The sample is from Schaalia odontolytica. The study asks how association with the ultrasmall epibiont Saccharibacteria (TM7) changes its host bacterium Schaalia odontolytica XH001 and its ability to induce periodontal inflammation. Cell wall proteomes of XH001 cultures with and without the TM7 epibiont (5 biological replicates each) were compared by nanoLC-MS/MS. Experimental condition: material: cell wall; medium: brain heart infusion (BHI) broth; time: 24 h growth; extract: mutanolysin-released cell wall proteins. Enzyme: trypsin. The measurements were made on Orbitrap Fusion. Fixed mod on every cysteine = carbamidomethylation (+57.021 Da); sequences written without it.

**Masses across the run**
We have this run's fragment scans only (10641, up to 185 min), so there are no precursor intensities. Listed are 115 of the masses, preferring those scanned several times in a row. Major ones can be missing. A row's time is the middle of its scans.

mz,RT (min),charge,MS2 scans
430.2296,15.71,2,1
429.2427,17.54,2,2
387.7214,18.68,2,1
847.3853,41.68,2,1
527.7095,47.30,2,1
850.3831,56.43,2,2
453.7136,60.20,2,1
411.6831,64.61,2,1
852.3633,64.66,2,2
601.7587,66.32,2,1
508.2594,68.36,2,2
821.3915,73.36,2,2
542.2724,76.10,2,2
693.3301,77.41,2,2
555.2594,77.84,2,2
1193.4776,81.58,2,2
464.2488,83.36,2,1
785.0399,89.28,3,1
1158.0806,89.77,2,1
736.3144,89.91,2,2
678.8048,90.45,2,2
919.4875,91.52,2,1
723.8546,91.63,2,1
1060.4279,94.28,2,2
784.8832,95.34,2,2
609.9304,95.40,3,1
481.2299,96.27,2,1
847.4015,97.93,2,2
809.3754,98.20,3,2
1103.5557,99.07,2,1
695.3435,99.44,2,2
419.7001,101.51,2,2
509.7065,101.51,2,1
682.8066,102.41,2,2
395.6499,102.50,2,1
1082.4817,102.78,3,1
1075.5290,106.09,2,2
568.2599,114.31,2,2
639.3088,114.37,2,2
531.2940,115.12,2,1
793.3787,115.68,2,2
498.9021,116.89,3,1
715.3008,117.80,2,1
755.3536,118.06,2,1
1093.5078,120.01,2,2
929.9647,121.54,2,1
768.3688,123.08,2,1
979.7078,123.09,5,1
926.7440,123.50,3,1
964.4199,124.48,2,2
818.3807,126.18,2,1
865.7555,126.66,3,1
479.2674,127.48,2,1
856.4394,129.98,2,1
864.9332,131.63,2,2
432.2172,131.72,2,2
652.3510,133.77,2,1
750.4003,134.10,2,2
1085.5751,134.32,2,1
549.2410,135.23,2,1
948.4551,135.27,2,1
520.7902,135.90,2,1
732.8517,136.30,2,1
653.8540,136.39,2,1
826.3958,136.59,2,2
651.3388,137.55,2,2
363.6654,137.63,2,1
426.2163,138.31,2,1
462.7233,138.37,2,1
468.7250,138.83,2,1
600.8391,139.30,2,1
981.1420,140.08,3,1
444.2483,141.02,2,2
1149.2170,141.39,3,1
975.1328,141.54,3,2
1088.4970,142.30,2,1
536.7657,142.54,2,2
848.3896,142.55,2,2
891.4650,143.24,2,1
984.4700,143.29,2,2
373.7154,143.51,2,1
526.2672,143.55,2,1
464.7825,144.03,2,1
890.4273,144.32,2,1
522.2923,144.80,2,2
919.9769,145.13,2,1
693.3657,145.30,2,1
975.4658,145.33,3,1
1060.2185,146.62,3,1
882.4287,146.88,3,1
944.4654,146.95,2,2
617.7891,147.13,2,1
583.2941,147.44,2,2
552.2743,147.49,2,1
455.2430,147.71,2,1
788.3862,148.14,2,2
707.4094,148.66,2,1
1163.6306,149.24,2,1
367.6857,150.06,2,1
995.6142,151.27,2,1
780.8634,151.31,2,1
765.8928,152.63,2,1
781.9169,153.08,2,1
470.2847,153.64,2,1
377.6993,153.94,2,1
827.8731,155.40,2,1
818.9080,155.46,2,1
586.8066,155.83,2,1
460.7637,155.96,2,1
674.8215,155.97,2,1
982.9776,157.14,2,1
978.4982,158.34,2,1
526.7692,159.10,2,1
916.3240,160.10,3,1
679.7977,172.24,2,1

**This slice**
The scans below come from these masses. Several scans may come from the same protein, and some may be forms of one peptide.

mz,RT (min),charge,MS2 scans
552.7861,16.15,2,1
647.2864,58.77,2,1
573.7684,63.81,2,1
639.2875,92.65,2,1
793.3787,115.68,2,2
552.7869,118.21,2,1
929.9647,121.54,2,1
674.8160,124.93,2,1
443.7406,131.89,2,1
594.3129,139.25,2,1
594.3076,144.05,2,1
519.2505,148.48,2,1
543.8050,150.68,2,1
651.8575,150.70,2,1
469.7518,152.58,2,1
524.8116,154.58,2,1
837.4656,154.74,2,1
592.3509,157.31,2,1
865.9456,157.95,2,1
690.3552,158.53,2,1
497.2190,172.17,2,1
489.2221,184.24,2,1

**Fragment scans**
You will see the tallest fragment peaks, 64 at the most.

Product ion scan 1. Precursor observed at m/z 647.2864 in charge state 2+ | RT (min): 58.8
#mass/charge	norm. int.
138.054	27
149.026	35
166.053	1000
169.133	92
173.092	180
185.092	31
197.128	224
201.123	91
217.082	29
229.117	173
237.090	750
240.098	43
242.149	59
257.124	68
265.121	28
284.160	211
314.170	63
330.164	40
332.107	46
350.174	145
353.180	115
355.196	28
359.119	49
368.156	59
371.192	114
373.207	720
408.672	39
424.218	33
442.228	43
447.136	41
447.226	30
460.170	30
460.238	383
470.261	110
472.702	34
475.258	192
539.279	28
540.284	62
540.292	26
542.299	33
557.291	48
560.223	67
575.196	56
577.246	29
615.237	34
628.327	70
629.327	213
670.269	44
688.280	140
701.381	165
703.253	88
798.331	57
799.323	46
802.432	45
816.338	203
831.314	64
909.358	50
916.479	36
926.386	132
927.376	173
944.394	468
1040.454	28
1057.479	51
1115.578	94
Best hit: IDTDDQQQLAM[Oxidation]
ID confidence: 99%
Peak identities:
- 166.053: y1
- 173.092: y2-CH4SO
- 201.123: a2
- 217.082: int. DT
- 229.117: b2
- 237.090: y2
- 242.149: int. QL
- 257.124: int. QQ
- 330.164: b3
- 332.107: int. DTD
- 350.174: y3
- 359.119: int. DDQ
- 447.136: int. DTDD
- 460.170: int. TDDQ
- 560.223: b5
- 670.269: b6-H2O
- 688.280: b6
- 798.331: b7-H2O
- 816.338: b7
- 926.386: b8-H2O
- 927.376: b8-NH3
- 944.394: b8
- 1040.454: b9-NH3
- 1057.479: b9

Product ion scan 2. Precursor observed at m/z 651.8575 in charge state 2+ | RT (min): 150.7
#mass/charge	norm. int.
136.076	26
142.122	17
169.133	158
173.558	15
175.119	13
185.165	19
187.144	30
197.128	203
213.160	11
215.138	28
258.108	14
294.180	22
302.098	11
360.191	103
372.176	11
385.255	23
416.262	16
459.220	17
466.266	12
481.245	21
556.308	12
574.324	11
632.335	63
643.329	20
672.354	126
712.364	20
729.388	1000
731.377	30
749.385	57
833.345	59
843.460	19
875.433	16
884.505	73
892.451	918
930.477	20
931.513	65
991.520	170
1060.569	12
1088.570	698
Best hit: LTPVYPSEQLR
ID confidence: 99%
Peak identities:
- 136.076: imm(Y)
- 175.119: y1
- 187.144: a2
- 197.128: b2-H2O
- 215.138: b2
- 258.108: int. EQ
- 294.180: b3-H2O
- 360.191: int. PVY
- 416.262: y3
- 556.308: b5-H2O
- 574.324: b5
- 632.335: y5
- 712.364: y6-NH3
- 729.388: y6
- 875.433: y7-NH3
- 892.451: y7
- 991.520: y8
- 1088.570: y9

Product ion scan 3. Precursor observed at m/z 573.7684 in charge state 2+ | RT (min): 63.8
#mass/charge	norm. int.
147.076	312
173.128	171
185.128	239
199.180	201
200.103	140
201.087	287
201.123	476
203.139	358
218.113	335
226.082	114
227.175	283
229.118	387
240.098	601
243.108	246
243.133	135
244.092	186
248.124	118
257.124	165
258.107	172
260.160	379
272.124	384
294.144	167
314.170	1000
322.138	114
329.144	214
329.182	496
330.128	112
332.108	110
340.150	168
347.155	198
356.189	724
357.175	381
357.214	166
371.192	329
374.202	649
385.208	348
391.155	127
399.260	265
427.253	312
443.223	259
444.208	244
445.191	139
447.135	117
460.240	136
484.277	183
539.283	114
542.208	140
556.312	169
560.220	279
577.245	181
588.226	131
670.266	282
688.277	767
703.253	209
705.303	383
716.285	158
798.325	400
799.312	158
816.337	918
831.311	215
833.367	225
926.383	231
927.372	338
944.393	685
Relative to scan 1, the neutral mass is about 147.04 Da lighter. The peaks in common include scan 1's b2, b5, b6, b7 and b8. Shifted by that mass: that scan's y3 to 203.139 (y2 here).
Best hit: IDTDDQQQLA
ID confidence: 99%
Peak identities:
- 185.128: y2-H2O
- 201.123: a2
- 203.139: y2
- 229.118: b2
- 314.170: y3-NH3
- 332.108: int. DTD
- 445.191: b4
- 447.135: int. DTDD
- 542.208: b5-H2O
- 560.220: b5
- 670.266: b6-H2O
- 688.277: b6
- 798.325: b7-H2O
- 799.312: b7-NH3
- 816.337: b7
- 926.383: b8-H2O
- 927.372: b8-NH3
- 944.393: b8

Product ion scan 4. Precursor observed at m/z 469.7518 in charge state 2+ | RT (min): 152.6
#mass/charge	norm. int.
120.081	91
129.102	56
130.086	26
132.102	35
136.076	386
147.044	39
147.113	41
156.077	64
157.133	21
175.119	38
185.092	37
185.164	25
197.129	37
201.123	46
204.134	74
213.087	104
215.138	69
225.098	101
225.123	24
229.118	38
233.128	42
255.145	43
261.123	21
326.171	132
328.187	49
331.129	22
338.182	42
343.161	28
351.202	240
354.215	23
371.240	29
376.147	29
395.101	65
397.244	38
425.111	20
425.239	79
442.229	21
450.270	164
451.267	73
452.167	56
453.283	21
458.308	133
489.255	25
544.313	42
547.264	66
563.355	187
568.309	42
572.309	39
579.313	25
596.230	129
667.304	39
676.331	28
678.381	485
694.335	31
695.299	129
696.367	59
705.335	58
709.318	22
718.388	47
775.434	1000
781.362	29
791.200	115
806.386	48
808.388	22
Best hit: YPDIVFGK
ID confidence: 99%
Peak identities:
- 120.081: imm(F)
- 129.102: y1-H2O
- 130.086: y1-NH3
- 136.076: imm(Y)
- 147.113: y1
- 185.092: int. PD-CO
- 201.123: int. DI-CO
- 204.134: y2
- 213.087: int. PD
- 229.118: int. DI
- 233.128: a2
- 261.123: b2
- 326.171: int. PDI
- 328.187: int. DIV
- 351.202: y3
- 376.147: b3
- 425.239: int. PDIV
- 450.270: y4
- 563.355: y5
- 572.309: int. PDIVF
- 678.381: y6
- 775.434: y7

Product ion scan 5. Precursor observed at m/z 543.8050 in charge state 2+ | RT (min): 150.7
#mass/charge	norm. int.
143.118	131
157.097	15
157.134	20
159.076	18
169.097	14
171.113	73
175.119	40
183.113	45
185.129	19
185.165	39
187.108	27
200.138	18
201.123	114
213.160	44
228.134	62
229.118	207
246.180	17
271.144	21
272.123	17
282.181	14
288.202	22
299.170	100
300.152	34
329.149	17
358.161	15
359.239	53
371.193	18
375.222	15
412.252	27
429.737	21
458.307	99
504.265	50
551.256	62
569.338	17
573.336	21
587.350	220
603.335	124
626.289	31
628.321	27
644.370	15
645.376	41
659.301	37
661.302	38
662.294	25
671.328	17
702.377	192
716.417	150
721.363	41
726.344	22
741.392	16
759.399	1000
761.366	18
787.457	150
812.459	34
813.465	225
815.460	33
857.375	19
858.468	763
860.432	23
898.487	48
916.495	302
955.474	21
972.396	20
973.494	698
Best hit: AVEAIVEEVK
ID confidence: 99%
Peak identities:
- 143.118: a2
- 171.113: b2
- 246.180: y2
- 300.152: b3
- 371.193: b4
- 375.222: y3
- 504.265: y4
- 603.335: y5
- 716.417: y6
- 787.457: y7
- 898.487: y8-H2O
- 916.495: y8

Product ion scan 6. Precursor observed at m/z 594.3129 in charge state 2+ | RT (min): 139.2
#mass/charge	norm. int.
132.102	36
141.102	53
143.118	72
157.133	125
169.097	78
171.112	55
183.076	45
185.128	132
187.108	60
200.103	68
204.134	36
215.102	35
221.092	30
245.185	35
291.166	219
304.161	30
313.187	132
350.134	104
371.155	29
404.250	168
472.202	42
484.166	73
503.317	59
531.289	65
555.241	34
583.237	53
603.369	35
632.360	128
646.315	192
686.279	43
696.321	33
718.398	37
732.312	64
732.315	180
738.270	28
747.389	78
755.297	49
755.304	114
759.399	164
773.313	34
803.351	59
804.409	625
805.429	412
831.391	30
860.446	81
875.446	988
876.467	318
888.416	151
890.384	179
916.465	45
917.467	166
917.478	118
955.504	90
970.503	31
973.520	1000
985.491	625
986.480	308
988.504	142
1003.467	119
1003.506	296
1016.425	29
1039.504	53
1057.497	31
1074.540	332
Best hit: VDPASDIETIK
ID confidence: 98%
Peak identities:
- 187.108: a2
- 215.102: b2
- 371.155: int. DPAS
- 603.369: y5
- 718.398: y6
- 805.429: y7
- 876.467: y8
- 955.504: y9-H2O
- 973.520: y9

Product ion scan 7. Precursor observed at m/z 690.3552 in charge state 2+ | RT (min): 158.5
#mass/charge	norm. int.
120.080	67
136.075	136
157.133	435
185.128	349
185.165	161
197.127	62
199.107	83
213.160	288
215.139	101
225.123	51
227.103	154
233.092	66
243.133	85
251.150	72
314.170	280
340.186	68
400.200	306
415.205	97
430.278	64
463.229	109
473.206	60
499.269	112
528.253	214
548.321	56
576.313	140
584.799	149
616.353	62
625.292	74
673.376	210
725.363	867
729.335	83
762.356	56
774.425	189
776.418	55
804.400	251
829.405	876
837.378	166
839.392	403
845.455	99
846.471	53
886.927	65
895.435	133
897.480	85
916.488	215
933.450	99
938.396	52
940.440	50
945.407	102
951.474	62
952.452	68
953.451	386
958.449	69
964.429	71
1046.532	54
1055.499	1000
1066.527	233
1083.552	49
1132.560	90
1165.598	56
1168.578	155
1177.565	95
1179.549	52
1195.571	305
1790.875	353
Best hit: AIELNNPEVHLM
ID confidence: 99%
Peak identities:
- 157.133: a2
- 185.128: b2
- 314.170: b3
- 400.200: y3
- 463.229: int. PEVH
- 499.269: y4
- 576.313: int. PEVHL
- 725.363: y6
- 953.451: y8
- 1066.527: y9
- 1177.565: y10-H2O
- 1195.571: y10

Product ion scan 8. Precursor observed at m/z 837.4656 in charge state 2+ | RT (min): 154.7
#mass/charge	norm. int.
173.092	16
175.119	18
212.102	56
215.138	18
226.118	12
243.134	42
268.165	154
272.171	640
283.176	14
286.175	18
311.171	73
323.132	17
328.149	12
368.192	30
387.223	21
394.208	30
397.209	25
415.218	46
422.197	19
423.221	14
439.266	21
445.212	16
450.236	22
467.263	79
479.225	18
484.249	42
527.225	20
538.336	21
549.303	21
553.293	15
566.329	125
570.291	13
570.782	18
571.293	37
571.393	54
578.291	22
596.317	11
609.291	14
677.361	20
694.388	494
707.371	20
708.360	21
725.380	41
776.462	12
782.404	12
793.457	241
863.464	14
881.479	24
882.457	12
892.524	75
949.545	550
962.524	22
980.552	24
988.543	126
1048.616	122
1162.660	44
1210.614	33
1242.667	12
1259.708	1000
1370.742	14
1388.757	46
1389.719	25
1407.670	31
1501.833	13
Best hit: ATIEPNVGVVPLPDPR
ID confidence: 99%
Peak identities:
- 173.092: b2
- 175.119: y1
- 212.102: int. PN
- 215.138: int. TI
- 243.134: int. IE
- 268.165: b3-H2O
- 272.171: y2
- 286.175: b3
- 311.171: int. PNV
- 368.192: int. PNVG
- 387.223: a4
- 397.209: b4-H2O
- 415.218: b4
- 423.221: int. PLPD
- 467.263: int. PNVGV
- 484.249: y4
- 566.329: int. PNVGVV
- 609.291: b6-NH3
- 677.361: y6-NH3
- 694.388: y6
- 707.371: b7-H2O
- 708.360: b7-NH3
- 725.380: b7
- 782.404: b8
- 793.457: y7
- 863.464: b9-H2O
- 881.479: b9
- 892.524: y8
- 949.545: y9
- 962.524: b10-H2O
- 1048.616: y10
- 1162.660: y11
- 1259.708: y12
- 1370.742: y13-H2O
- 1388.757: y13
- 1501.833: y14

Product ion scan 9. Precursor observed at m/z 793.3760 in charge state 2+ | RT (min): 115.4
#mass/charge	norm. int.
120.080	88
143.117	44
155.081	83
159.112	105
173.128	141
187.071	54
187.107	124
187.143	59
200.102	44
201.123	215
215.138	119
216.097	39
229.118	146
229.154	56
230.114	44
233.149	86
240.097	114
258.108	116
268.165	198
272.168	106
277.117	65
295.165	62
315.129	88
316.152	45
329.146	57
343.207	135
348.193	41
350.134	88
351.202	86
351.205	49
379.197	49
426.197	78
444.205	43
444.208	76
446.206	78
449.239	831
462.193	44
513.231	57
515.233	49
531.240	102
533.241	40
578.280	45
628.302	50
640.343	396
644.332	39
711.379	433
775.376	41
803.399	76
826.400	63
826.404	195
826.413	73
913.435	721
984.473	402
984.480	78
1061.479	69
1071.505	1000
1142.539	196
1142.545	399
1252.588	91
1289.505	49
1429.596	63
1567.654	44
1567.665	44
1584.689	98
Best hit: SVEQASASDAPAEAPR
ID confidence: 99%
Peak identities:
- 159.112: a2
- 187.071: int. DA
- 187.107: b2
- 200.102: int. QA
- 201.123: int. VE-CO
- 229.118: int. VE
- 230.114: int. ASA
- 240.097: int. EQ-H2O
- 258.108: int. EQ
- 272.168: y2
- 316.152: b3
- 329.146: int. EQA
- 343.207: y3
- 426.197: b4-H2O
- 444.208: b4
- 640.343: y6
- 711.379: y7
- 826.404: y8
- 913.435: y9
- 984.473: y10
- 1071.505: y11
- 1142.545: y12
- 1252.588: y13-H2O

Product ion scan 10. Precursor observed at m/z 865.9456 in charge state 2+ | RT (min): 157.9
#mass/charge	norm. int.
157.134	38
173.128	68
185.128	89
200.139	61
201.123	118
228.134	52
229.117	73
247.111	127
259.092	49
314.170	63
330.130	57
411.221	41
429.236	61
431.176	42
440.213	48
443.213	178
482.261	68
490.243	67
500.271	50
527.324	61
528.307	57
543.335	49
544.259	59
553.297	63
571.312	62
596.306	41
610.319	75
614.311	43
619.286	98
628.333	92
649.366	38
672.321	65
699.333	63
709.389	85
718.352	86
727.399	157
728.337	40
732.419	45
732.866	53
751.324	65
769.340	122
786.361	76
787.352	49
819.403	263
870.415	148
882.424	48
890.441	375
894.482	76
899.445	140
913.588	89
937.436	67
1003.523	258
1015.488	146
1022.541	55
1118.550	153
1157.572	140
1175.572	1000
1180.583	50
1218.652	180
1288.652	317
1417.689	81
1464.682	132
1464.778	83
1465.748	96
Best hit: LAEEIGDLATVESMPR
ID confidence: 90%
Peak identities:
- 157.134: a2
- 173.128: int. TV-CO
- 185.128: b2
- 201.123: int. TV
- 229.117: int. DL
- 259.092: int. EE
- 314.170: b3
- 330.130: int. AEE
- 443.213: b4
- 490.243: y4
- 619.286: y5
- 718.352: y6
- 728.337: b7
- 819.403: y7
- 890.441: y8
- 1003.523: y9
- 1118.550: y10
- 1175.572: y11
- 1288.652: y12
- 1417.689: y13

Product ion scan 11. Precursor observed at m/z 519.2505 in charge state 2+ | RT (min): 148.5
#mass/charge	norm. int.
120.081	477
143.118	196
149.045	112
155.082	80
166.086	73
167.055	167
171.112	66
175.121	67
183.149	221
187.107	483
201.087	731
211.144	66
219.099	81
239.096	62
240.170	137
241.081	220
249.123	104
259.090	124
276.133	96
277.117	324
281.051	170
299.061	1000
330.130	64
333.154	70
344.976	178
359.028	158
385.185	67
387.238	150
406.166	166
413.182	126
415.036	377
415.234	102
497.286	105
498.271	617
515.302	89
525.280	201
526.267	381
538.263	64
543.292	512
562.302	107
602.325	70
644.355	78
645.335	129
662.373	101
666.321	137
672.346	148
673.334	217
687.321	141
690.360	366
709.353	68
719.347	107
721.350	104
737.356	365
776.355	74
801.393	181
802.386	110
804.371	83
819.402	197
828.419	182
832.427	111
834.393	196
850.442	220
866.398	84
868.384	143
Best hit: QFGPIFEEA
ID confidence: 99%
Peak identities:
- 120.081: imm(F)
- 201.087: y2-H2O
- 219.099: y2
- 276.133: b2
- 330.130: y3-H2O
- 333.154: b3
- 413.182: b4-NH3
- 415.234: int. FGPI
- 525.280: b5-H2O
- 526.267: b5-NH3
- 543.292: b5
- 672.346: b6-H2O
- 673.334: b6-NH3
- 690.360: b6
- 801.393: b7-H2O
- 819.402: b7

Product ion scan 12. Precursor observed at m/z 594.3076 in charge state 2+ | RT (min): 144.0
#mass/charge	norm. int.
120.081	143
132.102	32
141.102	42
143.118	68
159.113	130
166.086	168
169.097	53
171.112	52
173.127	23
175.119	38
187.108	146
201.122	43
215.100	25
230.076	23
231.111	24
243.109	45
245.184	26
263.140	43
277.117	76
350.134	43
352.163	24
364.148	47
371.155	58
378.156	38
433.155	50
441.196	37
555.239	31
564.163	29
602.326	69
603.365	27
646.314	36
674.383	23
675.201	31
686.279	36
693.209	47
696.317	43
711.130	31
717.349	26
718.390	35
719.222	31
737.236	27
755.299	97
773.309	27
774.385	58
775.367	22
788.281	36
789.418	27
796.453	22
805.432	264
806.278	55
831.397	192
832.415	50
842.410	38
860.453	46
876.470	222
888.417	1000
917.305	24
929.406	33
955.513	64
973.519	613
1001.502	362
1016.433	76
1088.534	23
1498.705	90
Same precursor as scan 6, but 5 min later. Shared peaks include scan 6's b2, y5 and y6.
Best hit: VDPASDIETIK
ID confidence: 90%
Peak identities:
- 187.108: a2
- 215.100: b2
- 371.155: int. DPAS
- 603.365: y5
- 718.390: y6
- 1088.534: y10

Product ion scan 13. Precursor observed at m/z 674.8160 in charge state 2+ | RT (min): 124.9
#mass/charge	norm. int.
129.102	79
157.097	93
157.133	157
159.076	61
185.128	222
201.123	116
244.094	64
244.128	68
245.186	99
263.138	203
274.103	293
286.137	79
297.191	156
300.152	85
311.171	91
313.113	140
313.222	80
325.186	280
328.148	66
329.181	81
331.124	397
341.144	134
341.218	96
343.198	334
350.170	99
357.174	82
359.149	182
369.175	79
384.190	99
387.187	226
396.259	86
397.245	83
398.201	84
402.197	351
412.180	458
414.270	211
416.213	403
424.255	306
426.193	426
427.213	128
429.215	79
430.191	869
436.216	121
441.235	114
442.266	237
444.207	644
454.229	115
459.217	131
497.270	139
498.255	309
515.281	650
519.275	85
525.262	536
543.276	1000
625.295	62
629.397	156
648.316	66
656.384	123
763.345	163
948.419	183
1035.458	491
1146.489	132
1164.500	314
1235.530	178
Best hit: LAESGQDESGLDK
ID confidence: 99%
Peak identities:
- 129.102: y1-H2O
- 157.133: a2
- 185.128: b2
- 244.128: y2-H2O
- 519.275: y5
- 648.316: y6
- 763.345: y7
- 948.419: y9
- 1035.458: y10
- 1146.489: y11-H2O
- 1164.500: y11
- 1235.530: y12

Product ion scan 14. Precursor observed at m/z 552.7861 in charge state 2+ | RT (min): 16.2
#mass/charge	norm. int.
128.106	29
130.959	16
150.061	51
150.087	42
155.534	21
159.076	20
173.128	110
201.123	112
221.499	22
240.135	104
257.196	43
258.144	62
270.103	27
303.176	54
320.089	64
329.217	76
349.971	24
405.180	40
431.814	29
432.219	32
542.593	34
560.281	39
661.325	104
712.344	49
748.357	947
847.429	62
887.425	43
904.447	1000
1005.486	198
Best hit: VTGVSTQEQR
ID confidence: 99%
Peak identities:
- 159.076: int. TG
- 173.128: a2
- 201.123: b2
- 240.135: b3-H2O
- 258.144: b3
- 303.176: y2
- 432.219: y3
- 560.281: y4
- 661.325: y5
- 748.357: y6
- 847.429: y7
- 887.425: y8-NH3
- 904.447: y8
- 1005.486: y9

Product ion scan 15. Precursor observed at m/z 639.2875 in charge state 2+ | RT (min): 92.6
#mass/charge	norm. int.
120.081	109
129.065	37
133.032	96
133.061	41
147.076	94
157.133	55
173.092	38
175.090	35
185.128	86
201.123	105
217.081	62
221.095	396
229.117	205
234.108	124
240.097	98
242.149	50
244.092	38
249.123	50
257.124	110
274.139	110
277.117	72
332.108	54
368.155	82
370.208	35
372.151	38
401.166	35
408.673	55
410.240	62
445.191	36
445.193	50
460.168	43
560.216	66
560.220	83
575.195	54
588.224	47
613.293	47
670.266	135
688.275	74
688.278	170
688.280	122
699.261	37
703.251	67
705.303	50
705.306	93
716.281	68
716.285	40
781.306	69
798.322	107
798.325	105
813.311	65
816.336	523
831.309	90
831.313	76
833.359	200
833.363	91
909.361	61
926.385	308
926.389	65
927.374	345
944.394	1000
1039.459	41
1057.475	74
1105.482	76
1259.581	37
Compared with scan 1, this peptide measures about 16.00 Da lighter. Shared peaks include that scan's b2, b5, b6, b7, b8 and b9. Moved by the same mass: that scan's y2 to 221.095.
Best hit: IDTDDQQQLAM
ID confidence: 99%
Peak identities:
- 157.133: int. LA-CO
- 185.128: int. LA
- 201.123: a2
- 217.081: int. DT
- 221.095: y2
- 229.117: b2
- 242.149: int. QL
- 244.092: int. DQ
- 257.124: int. QQ
- 332.108: int. DTD
- 370.208: int. QQL
- 372.151: int. DQQ
- 445.193: b4
- 460.168: int. TDDQ
- 560.220: b5
- 670.266: b6-H2O
- 688.278: b6
- 798.325: b7-H2O
- 816.336: b7
- 926.385: b8-H2O
- 927.374: b8-NH3
- 944.394: b8
- 1039.459: b9-H2O
- 1057.475: b9

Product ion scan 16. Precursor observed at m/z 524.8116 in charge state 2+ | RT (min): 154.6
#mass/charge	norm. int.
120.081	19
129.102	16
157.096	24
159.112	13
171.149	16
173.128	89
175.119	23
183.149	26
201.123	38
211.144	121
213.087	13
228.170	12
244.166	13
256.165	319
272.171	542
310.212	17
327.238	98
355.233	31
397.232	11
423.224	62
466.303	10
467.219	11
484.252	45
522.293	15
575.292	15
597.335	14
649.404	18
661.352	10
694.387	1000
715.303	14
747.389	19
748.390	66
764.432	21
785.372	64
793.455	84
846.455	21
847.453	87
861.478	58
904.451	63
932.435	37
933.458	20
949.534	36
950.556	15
Compared with scan 8, the neutral mass is about 625.31 Da lighter. Shared peaks include scan 8's y1, y2, y4, y6 and y7. Shifted by that mass: that scan's b8 to 157.096 (b2 here), b9 to 256.165 (b3 here).
Best hit: VGVVPLPDPR
ID confidence: 99%
Peak identities:
- 129.102: a2
- 157.096: b2
- 175.119: y1
- 183.149: int. PL-CO
- 211.144: int. PL
- 213.087: int. PD
- 228.170: a3
- 256.165: b3
- 272.171: y2
- 310.212: int. VPL
- 327.238: a4
- 355.233: b4
- 397.232: y7 2+
- 423.224: int. PLPD
- 467.219: y4-NH3
- 484.252: y4
- 597.335: y5
- 694.387: y6
- 793.455: y7

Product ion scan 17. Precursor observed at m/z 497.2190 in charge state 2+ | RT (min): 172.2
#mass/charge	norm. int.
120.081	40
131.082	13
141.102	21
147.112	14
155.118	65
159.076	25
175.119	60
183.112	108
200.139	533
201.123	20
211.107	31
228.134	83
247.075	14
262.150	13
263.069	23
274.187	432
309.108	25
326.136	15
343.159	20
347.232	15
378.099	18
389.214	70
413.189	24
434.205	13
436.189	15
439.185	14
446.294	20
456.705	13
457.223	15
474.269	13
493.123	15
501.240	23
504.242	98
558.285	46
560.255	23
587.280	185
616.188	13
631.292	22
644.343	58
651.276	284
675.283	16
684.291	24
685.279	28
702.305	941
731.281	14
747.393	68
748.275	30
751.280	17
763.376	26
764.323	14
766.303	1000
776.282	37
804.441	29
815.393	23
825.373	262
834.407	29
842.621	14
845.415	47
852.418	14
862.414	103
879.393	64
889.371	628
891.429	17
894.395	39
Best hit: NLDM[Oxidation]DDVR
ID confidence: 99%
Peak identities:
- 175.119: y1
- 200.139: a2
- 211.107: b2-NH3
- 228.134: b2
- 263.069: int. DM[Oxidation]
- 274.187: y2
- 343.159: b3
- 378.099: int. DM[Oxidation]D
- 389.214: y3
- 493.123: int. DM[Oxidation]DD
- 504.242: y4
- 587.280: y5-CH4SO
- 651.276: y5
- 702.305: y6-CH4SO
- 766.303: y6
- 815.393: y7-CH4SO
- 879.393: y7

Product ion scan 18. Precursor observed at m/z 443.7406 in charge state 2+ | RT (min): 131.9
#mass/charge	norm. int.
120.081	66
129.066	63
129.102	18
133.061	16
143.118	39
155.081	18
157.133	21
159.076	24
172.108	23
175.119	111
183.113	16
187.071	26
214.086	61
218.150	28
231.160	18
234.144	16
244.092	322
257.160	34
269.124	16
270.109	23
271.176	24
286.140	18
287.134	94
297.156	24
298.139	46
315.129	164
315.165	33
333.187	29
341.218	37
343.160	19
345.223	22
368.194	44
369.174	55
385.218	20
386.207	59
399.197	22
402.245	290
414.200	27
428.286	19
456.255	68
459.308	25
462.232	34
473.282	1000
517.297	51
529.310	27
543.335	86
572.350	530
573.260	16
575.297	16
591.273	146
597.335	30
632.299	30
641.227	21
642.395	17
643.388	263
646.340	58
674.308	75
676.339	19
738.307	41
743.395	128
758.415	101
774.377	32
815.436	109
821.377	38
Best hit: AGDAVAGAVR
ID confidence: 99%
Peak identities:
- 129.066: b2
- 159.076: int. DA-CO
- 175.119: y1
- 187.071: int. DA
- 244.092: b3
- 257.160: y2-NH3
- 286.140: int. DAV
- 287.134: a4
- 315.129: b4
- 343.160: int. GDAV
- 345.223: y3
- 385.218: y4-NH3
- 402.245: y4
- 414.200: b5
- 456.255: y5-NH3
- 473.282: y5
- 572.350: y6
- 643.388: y7
- 758.415: y8
- 815.436: y9

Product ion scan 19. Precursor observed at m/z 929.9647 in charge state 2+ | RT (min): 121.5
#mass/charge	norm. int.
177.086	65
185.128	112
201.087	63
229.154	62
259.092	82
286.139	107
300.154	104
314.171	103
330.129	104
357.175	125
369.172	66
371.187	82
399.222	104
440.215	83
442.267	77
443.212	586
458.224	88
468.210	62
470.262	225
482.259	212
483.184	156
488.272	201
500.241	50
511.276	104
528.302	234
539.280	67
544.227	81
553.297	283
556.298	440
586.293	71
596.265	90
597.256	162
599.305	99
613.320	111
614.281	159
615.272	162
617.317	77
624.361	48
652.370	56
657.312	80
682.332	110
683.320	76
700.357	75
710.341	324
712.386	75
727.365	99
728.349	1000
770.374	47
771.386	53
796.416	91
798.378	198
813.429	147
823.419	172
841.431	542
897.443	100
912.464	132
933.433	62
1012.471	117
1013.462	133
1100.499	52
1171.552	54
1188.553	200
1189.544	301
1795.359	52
Relative to scan 10, this peptide measures about 128.04 Da heavier. Recurring here: that scan's b2, b3, b4 and b7.
Best hit: LAEEIGDLATVESMPRQ
ID confidence: 98%
Peak identities:
- 185.128: b2
- 286.139: int. IGD
- 300.154: int. EIG
- 314.171: b3
- 330.129: int. AEE
- 357.175: int. GDLA
- 399.222: int. IGDL
- 443.212: b4
- 528.302: a5
- 556.298: b5
- 613.320: b6
- 710.341: b7-H2O
- 728.349: b7
- 823.419: b8-H2O
- 841.431: b8
- 912.464: b9

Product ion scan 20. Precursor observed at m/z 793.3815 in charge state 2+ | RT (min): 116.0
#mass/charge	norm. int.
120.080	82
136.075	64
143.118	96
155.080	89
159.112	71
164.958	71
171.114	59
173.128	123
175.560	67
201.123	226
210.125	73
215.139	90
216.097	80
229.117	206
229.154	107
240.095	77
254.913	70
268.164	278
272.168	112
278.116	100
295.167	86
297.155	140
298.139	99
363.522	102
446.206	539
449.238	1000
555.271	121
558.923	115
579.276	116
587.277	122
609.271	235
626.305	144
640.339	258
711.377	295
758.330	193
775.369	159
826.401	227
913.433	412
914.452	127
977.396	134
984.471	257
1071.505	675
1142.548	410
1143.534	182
The same precursor as scan 9. The peaks in common include scan 9's y2, y6, y7, y8, y9, y10, y11 and y12.
Best hit: SVEQASASDAPAEAPR
ID confidence: 90%
Peak identities:
- 159.112: a2
- 272.168: y2
- 298.139: b3-H2O
- 640.339: y6
- 711.377: y7
- 826.401: y8
- 913.433: y9
- 984.471: y10
- 1071.505: y11
- 1142.548: y12

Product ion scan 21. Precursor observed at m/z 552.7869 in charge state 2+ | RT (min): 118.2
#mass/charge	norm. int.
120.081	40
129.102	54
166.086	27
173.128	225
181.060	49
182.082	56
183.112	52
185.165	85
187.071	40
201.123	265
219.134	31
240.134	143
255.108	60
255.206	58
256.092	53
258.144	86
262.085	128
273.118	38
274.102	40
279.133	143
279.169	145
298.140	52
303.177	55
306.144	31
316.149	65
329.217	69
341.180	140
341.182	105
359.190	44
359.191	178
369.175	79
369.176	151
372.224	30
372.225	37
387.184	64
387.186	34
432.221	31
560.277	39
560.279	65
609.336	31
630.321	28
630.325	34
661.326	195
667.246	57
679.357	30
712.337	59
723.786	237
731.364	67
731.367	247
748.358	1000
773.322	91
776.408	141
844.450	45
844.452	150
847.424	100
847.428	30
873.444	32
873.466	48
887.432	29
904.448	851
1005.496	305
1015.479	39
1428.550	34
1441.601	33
Same precursor as scan 14, but 102 min later. Recurring here: that scan's y2, y3, y4, y5, y6, y7, y8 and y9.
Best hit: VTGVSTQEQR
ID confidence: 99%
Peak identities:
- 173.128: a2
- 183.112: b2-H2O
- 201.123: b2
- 240.134: b3-H2O
- 258.144: b3
- 303.177: y2
- 432.221: y3
- 560.279: y4
- 661.326: y5
- 748.358: y6
- 847.428: y7
- 904.448: y8
- 1005.496: y9

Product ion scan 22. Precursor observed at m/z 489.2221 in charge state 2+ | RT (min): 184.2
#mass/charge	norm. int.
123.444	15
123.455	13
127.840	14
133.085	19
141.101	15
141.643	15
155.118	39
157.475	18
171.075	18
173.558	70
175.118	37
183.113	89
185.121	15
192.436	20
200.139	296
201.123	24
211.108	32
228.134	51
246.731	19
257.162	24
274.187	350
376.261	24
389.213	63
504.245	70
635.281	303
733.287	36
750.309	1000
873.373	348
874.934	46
Against scan 17, the neutral mass is about 15.99 Da lighter. Shared peaks include that scan's b2, y1, y2, y3 and y4. Shifted by that mass: that scan's y5 to 635.281, y6 to 750.309.
Best hit: NLDMDDVR
ID confidence: 99%
Peak identities:
- 175.118: y1
- 200.139: a2
- 211.108: b2-NH3
- 228.134: b2
- 257.162: y2-NH3
- 274.187: y2
- 389.213: y3
- 504.245: y4
- 635.281: y5
- 733.287: y6-NH3
- 750.309: y6

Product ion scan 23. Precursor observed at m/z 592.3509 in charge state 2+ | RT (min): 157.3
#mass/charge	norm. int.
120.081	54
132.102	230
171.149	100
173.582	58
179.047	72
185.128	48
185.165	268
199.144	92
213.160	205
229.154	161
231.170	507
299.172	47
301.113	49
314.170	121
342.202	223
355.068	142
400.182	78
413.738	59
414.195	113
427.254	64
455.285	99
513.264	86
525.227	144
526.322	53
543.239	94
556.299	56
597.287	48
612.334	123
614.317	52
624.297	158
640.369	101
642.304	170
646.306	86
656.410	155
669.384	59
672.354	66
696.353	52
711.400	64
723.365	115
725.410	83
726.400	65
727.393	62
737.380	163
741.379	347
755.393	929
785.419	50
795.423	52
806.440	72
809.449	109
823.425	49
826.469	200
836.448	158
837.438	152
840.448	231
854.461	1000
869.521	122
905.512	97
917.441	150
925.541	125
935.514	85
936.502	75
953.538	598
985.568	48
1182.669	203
Best hit: LVELGQDVVVL
ID confidence: 99%
Peak identities:
- 132.102: y1
- 171.149: int. VV-CO
- 185.165: a2
- 199.144: int. VV
- 213.160: b2
- 231.170: y2
- 299.172: int. LGQ
- 301.113: int. GQD
- 314.170: int. DVV
- 342.202: b3
- 400.182: int. GQDV
- 414.195: int. LGQD
- 455.285: b4
- 526.322: y5-H2O
- 640.369: b6
- 711.400: y7-H2O
- 727.393: a7
- 737.380: b7-H2O
- 755.393: b7
- 826.469: a8
- 836.448: b8-H2O
- 837.438: b8-NH3
- 854.461: b8
- 935.514: b9-H2O
- 936.502: b9-NH3
- 953.538: b9

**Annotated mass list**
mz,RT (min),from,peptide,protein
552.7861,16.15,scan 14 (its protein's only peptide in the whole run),VTGVSTQEQR,rpsR (rests on one peptide)
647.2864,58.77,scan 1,IDTDDQQQLAM[Oxidation],Thioredoxin (A0A0V8RYJ7)
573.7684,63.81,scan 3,IDTDDQQQLA,Thioredoxin (A0A0V8RYJ7)
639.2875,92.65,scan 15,IDTDDQQQLAM,Thioredoxin (A0A0V8RYJ7)
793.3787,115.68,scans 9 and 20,SVEQASASDAPAEAPR,rho
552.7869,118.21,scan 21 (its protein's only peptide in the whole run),VTGVSTQEQR,rpsR (rests on one peptide)
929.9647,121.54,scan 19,LAEEIGDLATVESMPRQ,infC
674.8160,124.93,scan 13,LAESGQDESGLDK,ychF
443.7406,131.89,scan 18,AGDAVAGAVR,rho
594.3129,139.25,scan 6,VDPASDIETIK,ychF
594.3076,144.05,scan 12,VDPASDIETIK,ychF
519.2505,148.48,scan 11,QFGPIFEEA,Thioredoxin (A0A0V8RYJ7)
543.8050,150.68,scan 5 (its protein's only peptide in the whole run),AVEAIVEEVK,Molybdenum cofactor biosynthesis protein MoaE (A0A0V8RZJ5) (rests on one peptide)
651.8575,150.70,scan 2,LTPVYPSEQLR,rho
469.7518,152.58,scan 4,YPDIVFGK,Thioredoxin (A0A0V8RYJ7)
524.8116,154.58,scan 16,VGVVPLPDPR,ychF
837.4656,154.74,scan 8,ATIEPNVGVVPLPDPR,ychF
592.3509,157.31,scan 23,LVELGQDVVVL,rho
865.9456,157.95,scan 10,LAEEIGDLATVESMPR,infC
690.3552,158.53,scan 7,AIELNNPEVHLM,rho
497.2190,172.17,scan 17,NLDM[Oxidation]DDVR,Thioredoxin (A0A0V8RYJ7)
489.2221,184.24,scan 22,NLDMDDVR,Thioredoxin (A0A0V8RYJ7)

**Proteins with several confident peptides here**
- Scans 1, 3, 4, 11, 15, 17 and 22: 5 peptides of Thioredoxin (APY09_01885, A0A0V8RYJ7). These scans cover residues 35-43, 47-65 and 105-112 of its 121 residues.
- Scans 2, 7, 9, 18, 20 and 23: 5 peptides of Transcription termination factor Rho (rho, A0A0V8RSS1). These scans cover residues 121-136, 288-297, 335-345, 390-401 and 449-459 of its 619 residues.
- Scans 6, 8, 12, 13 and 16: 4 peptides of Ribosome-binding ATPase YchF (ychF, A0A0V8RXS8). These scans cover residues 35-50, 119-129 and 253-265 of its 362 residues.
- Scans 10 and 19: 2 peptides of Translation initiation factor IF-3 (infC, A0A2I1I075). These scans cover residues 148-164 of its 221 residues.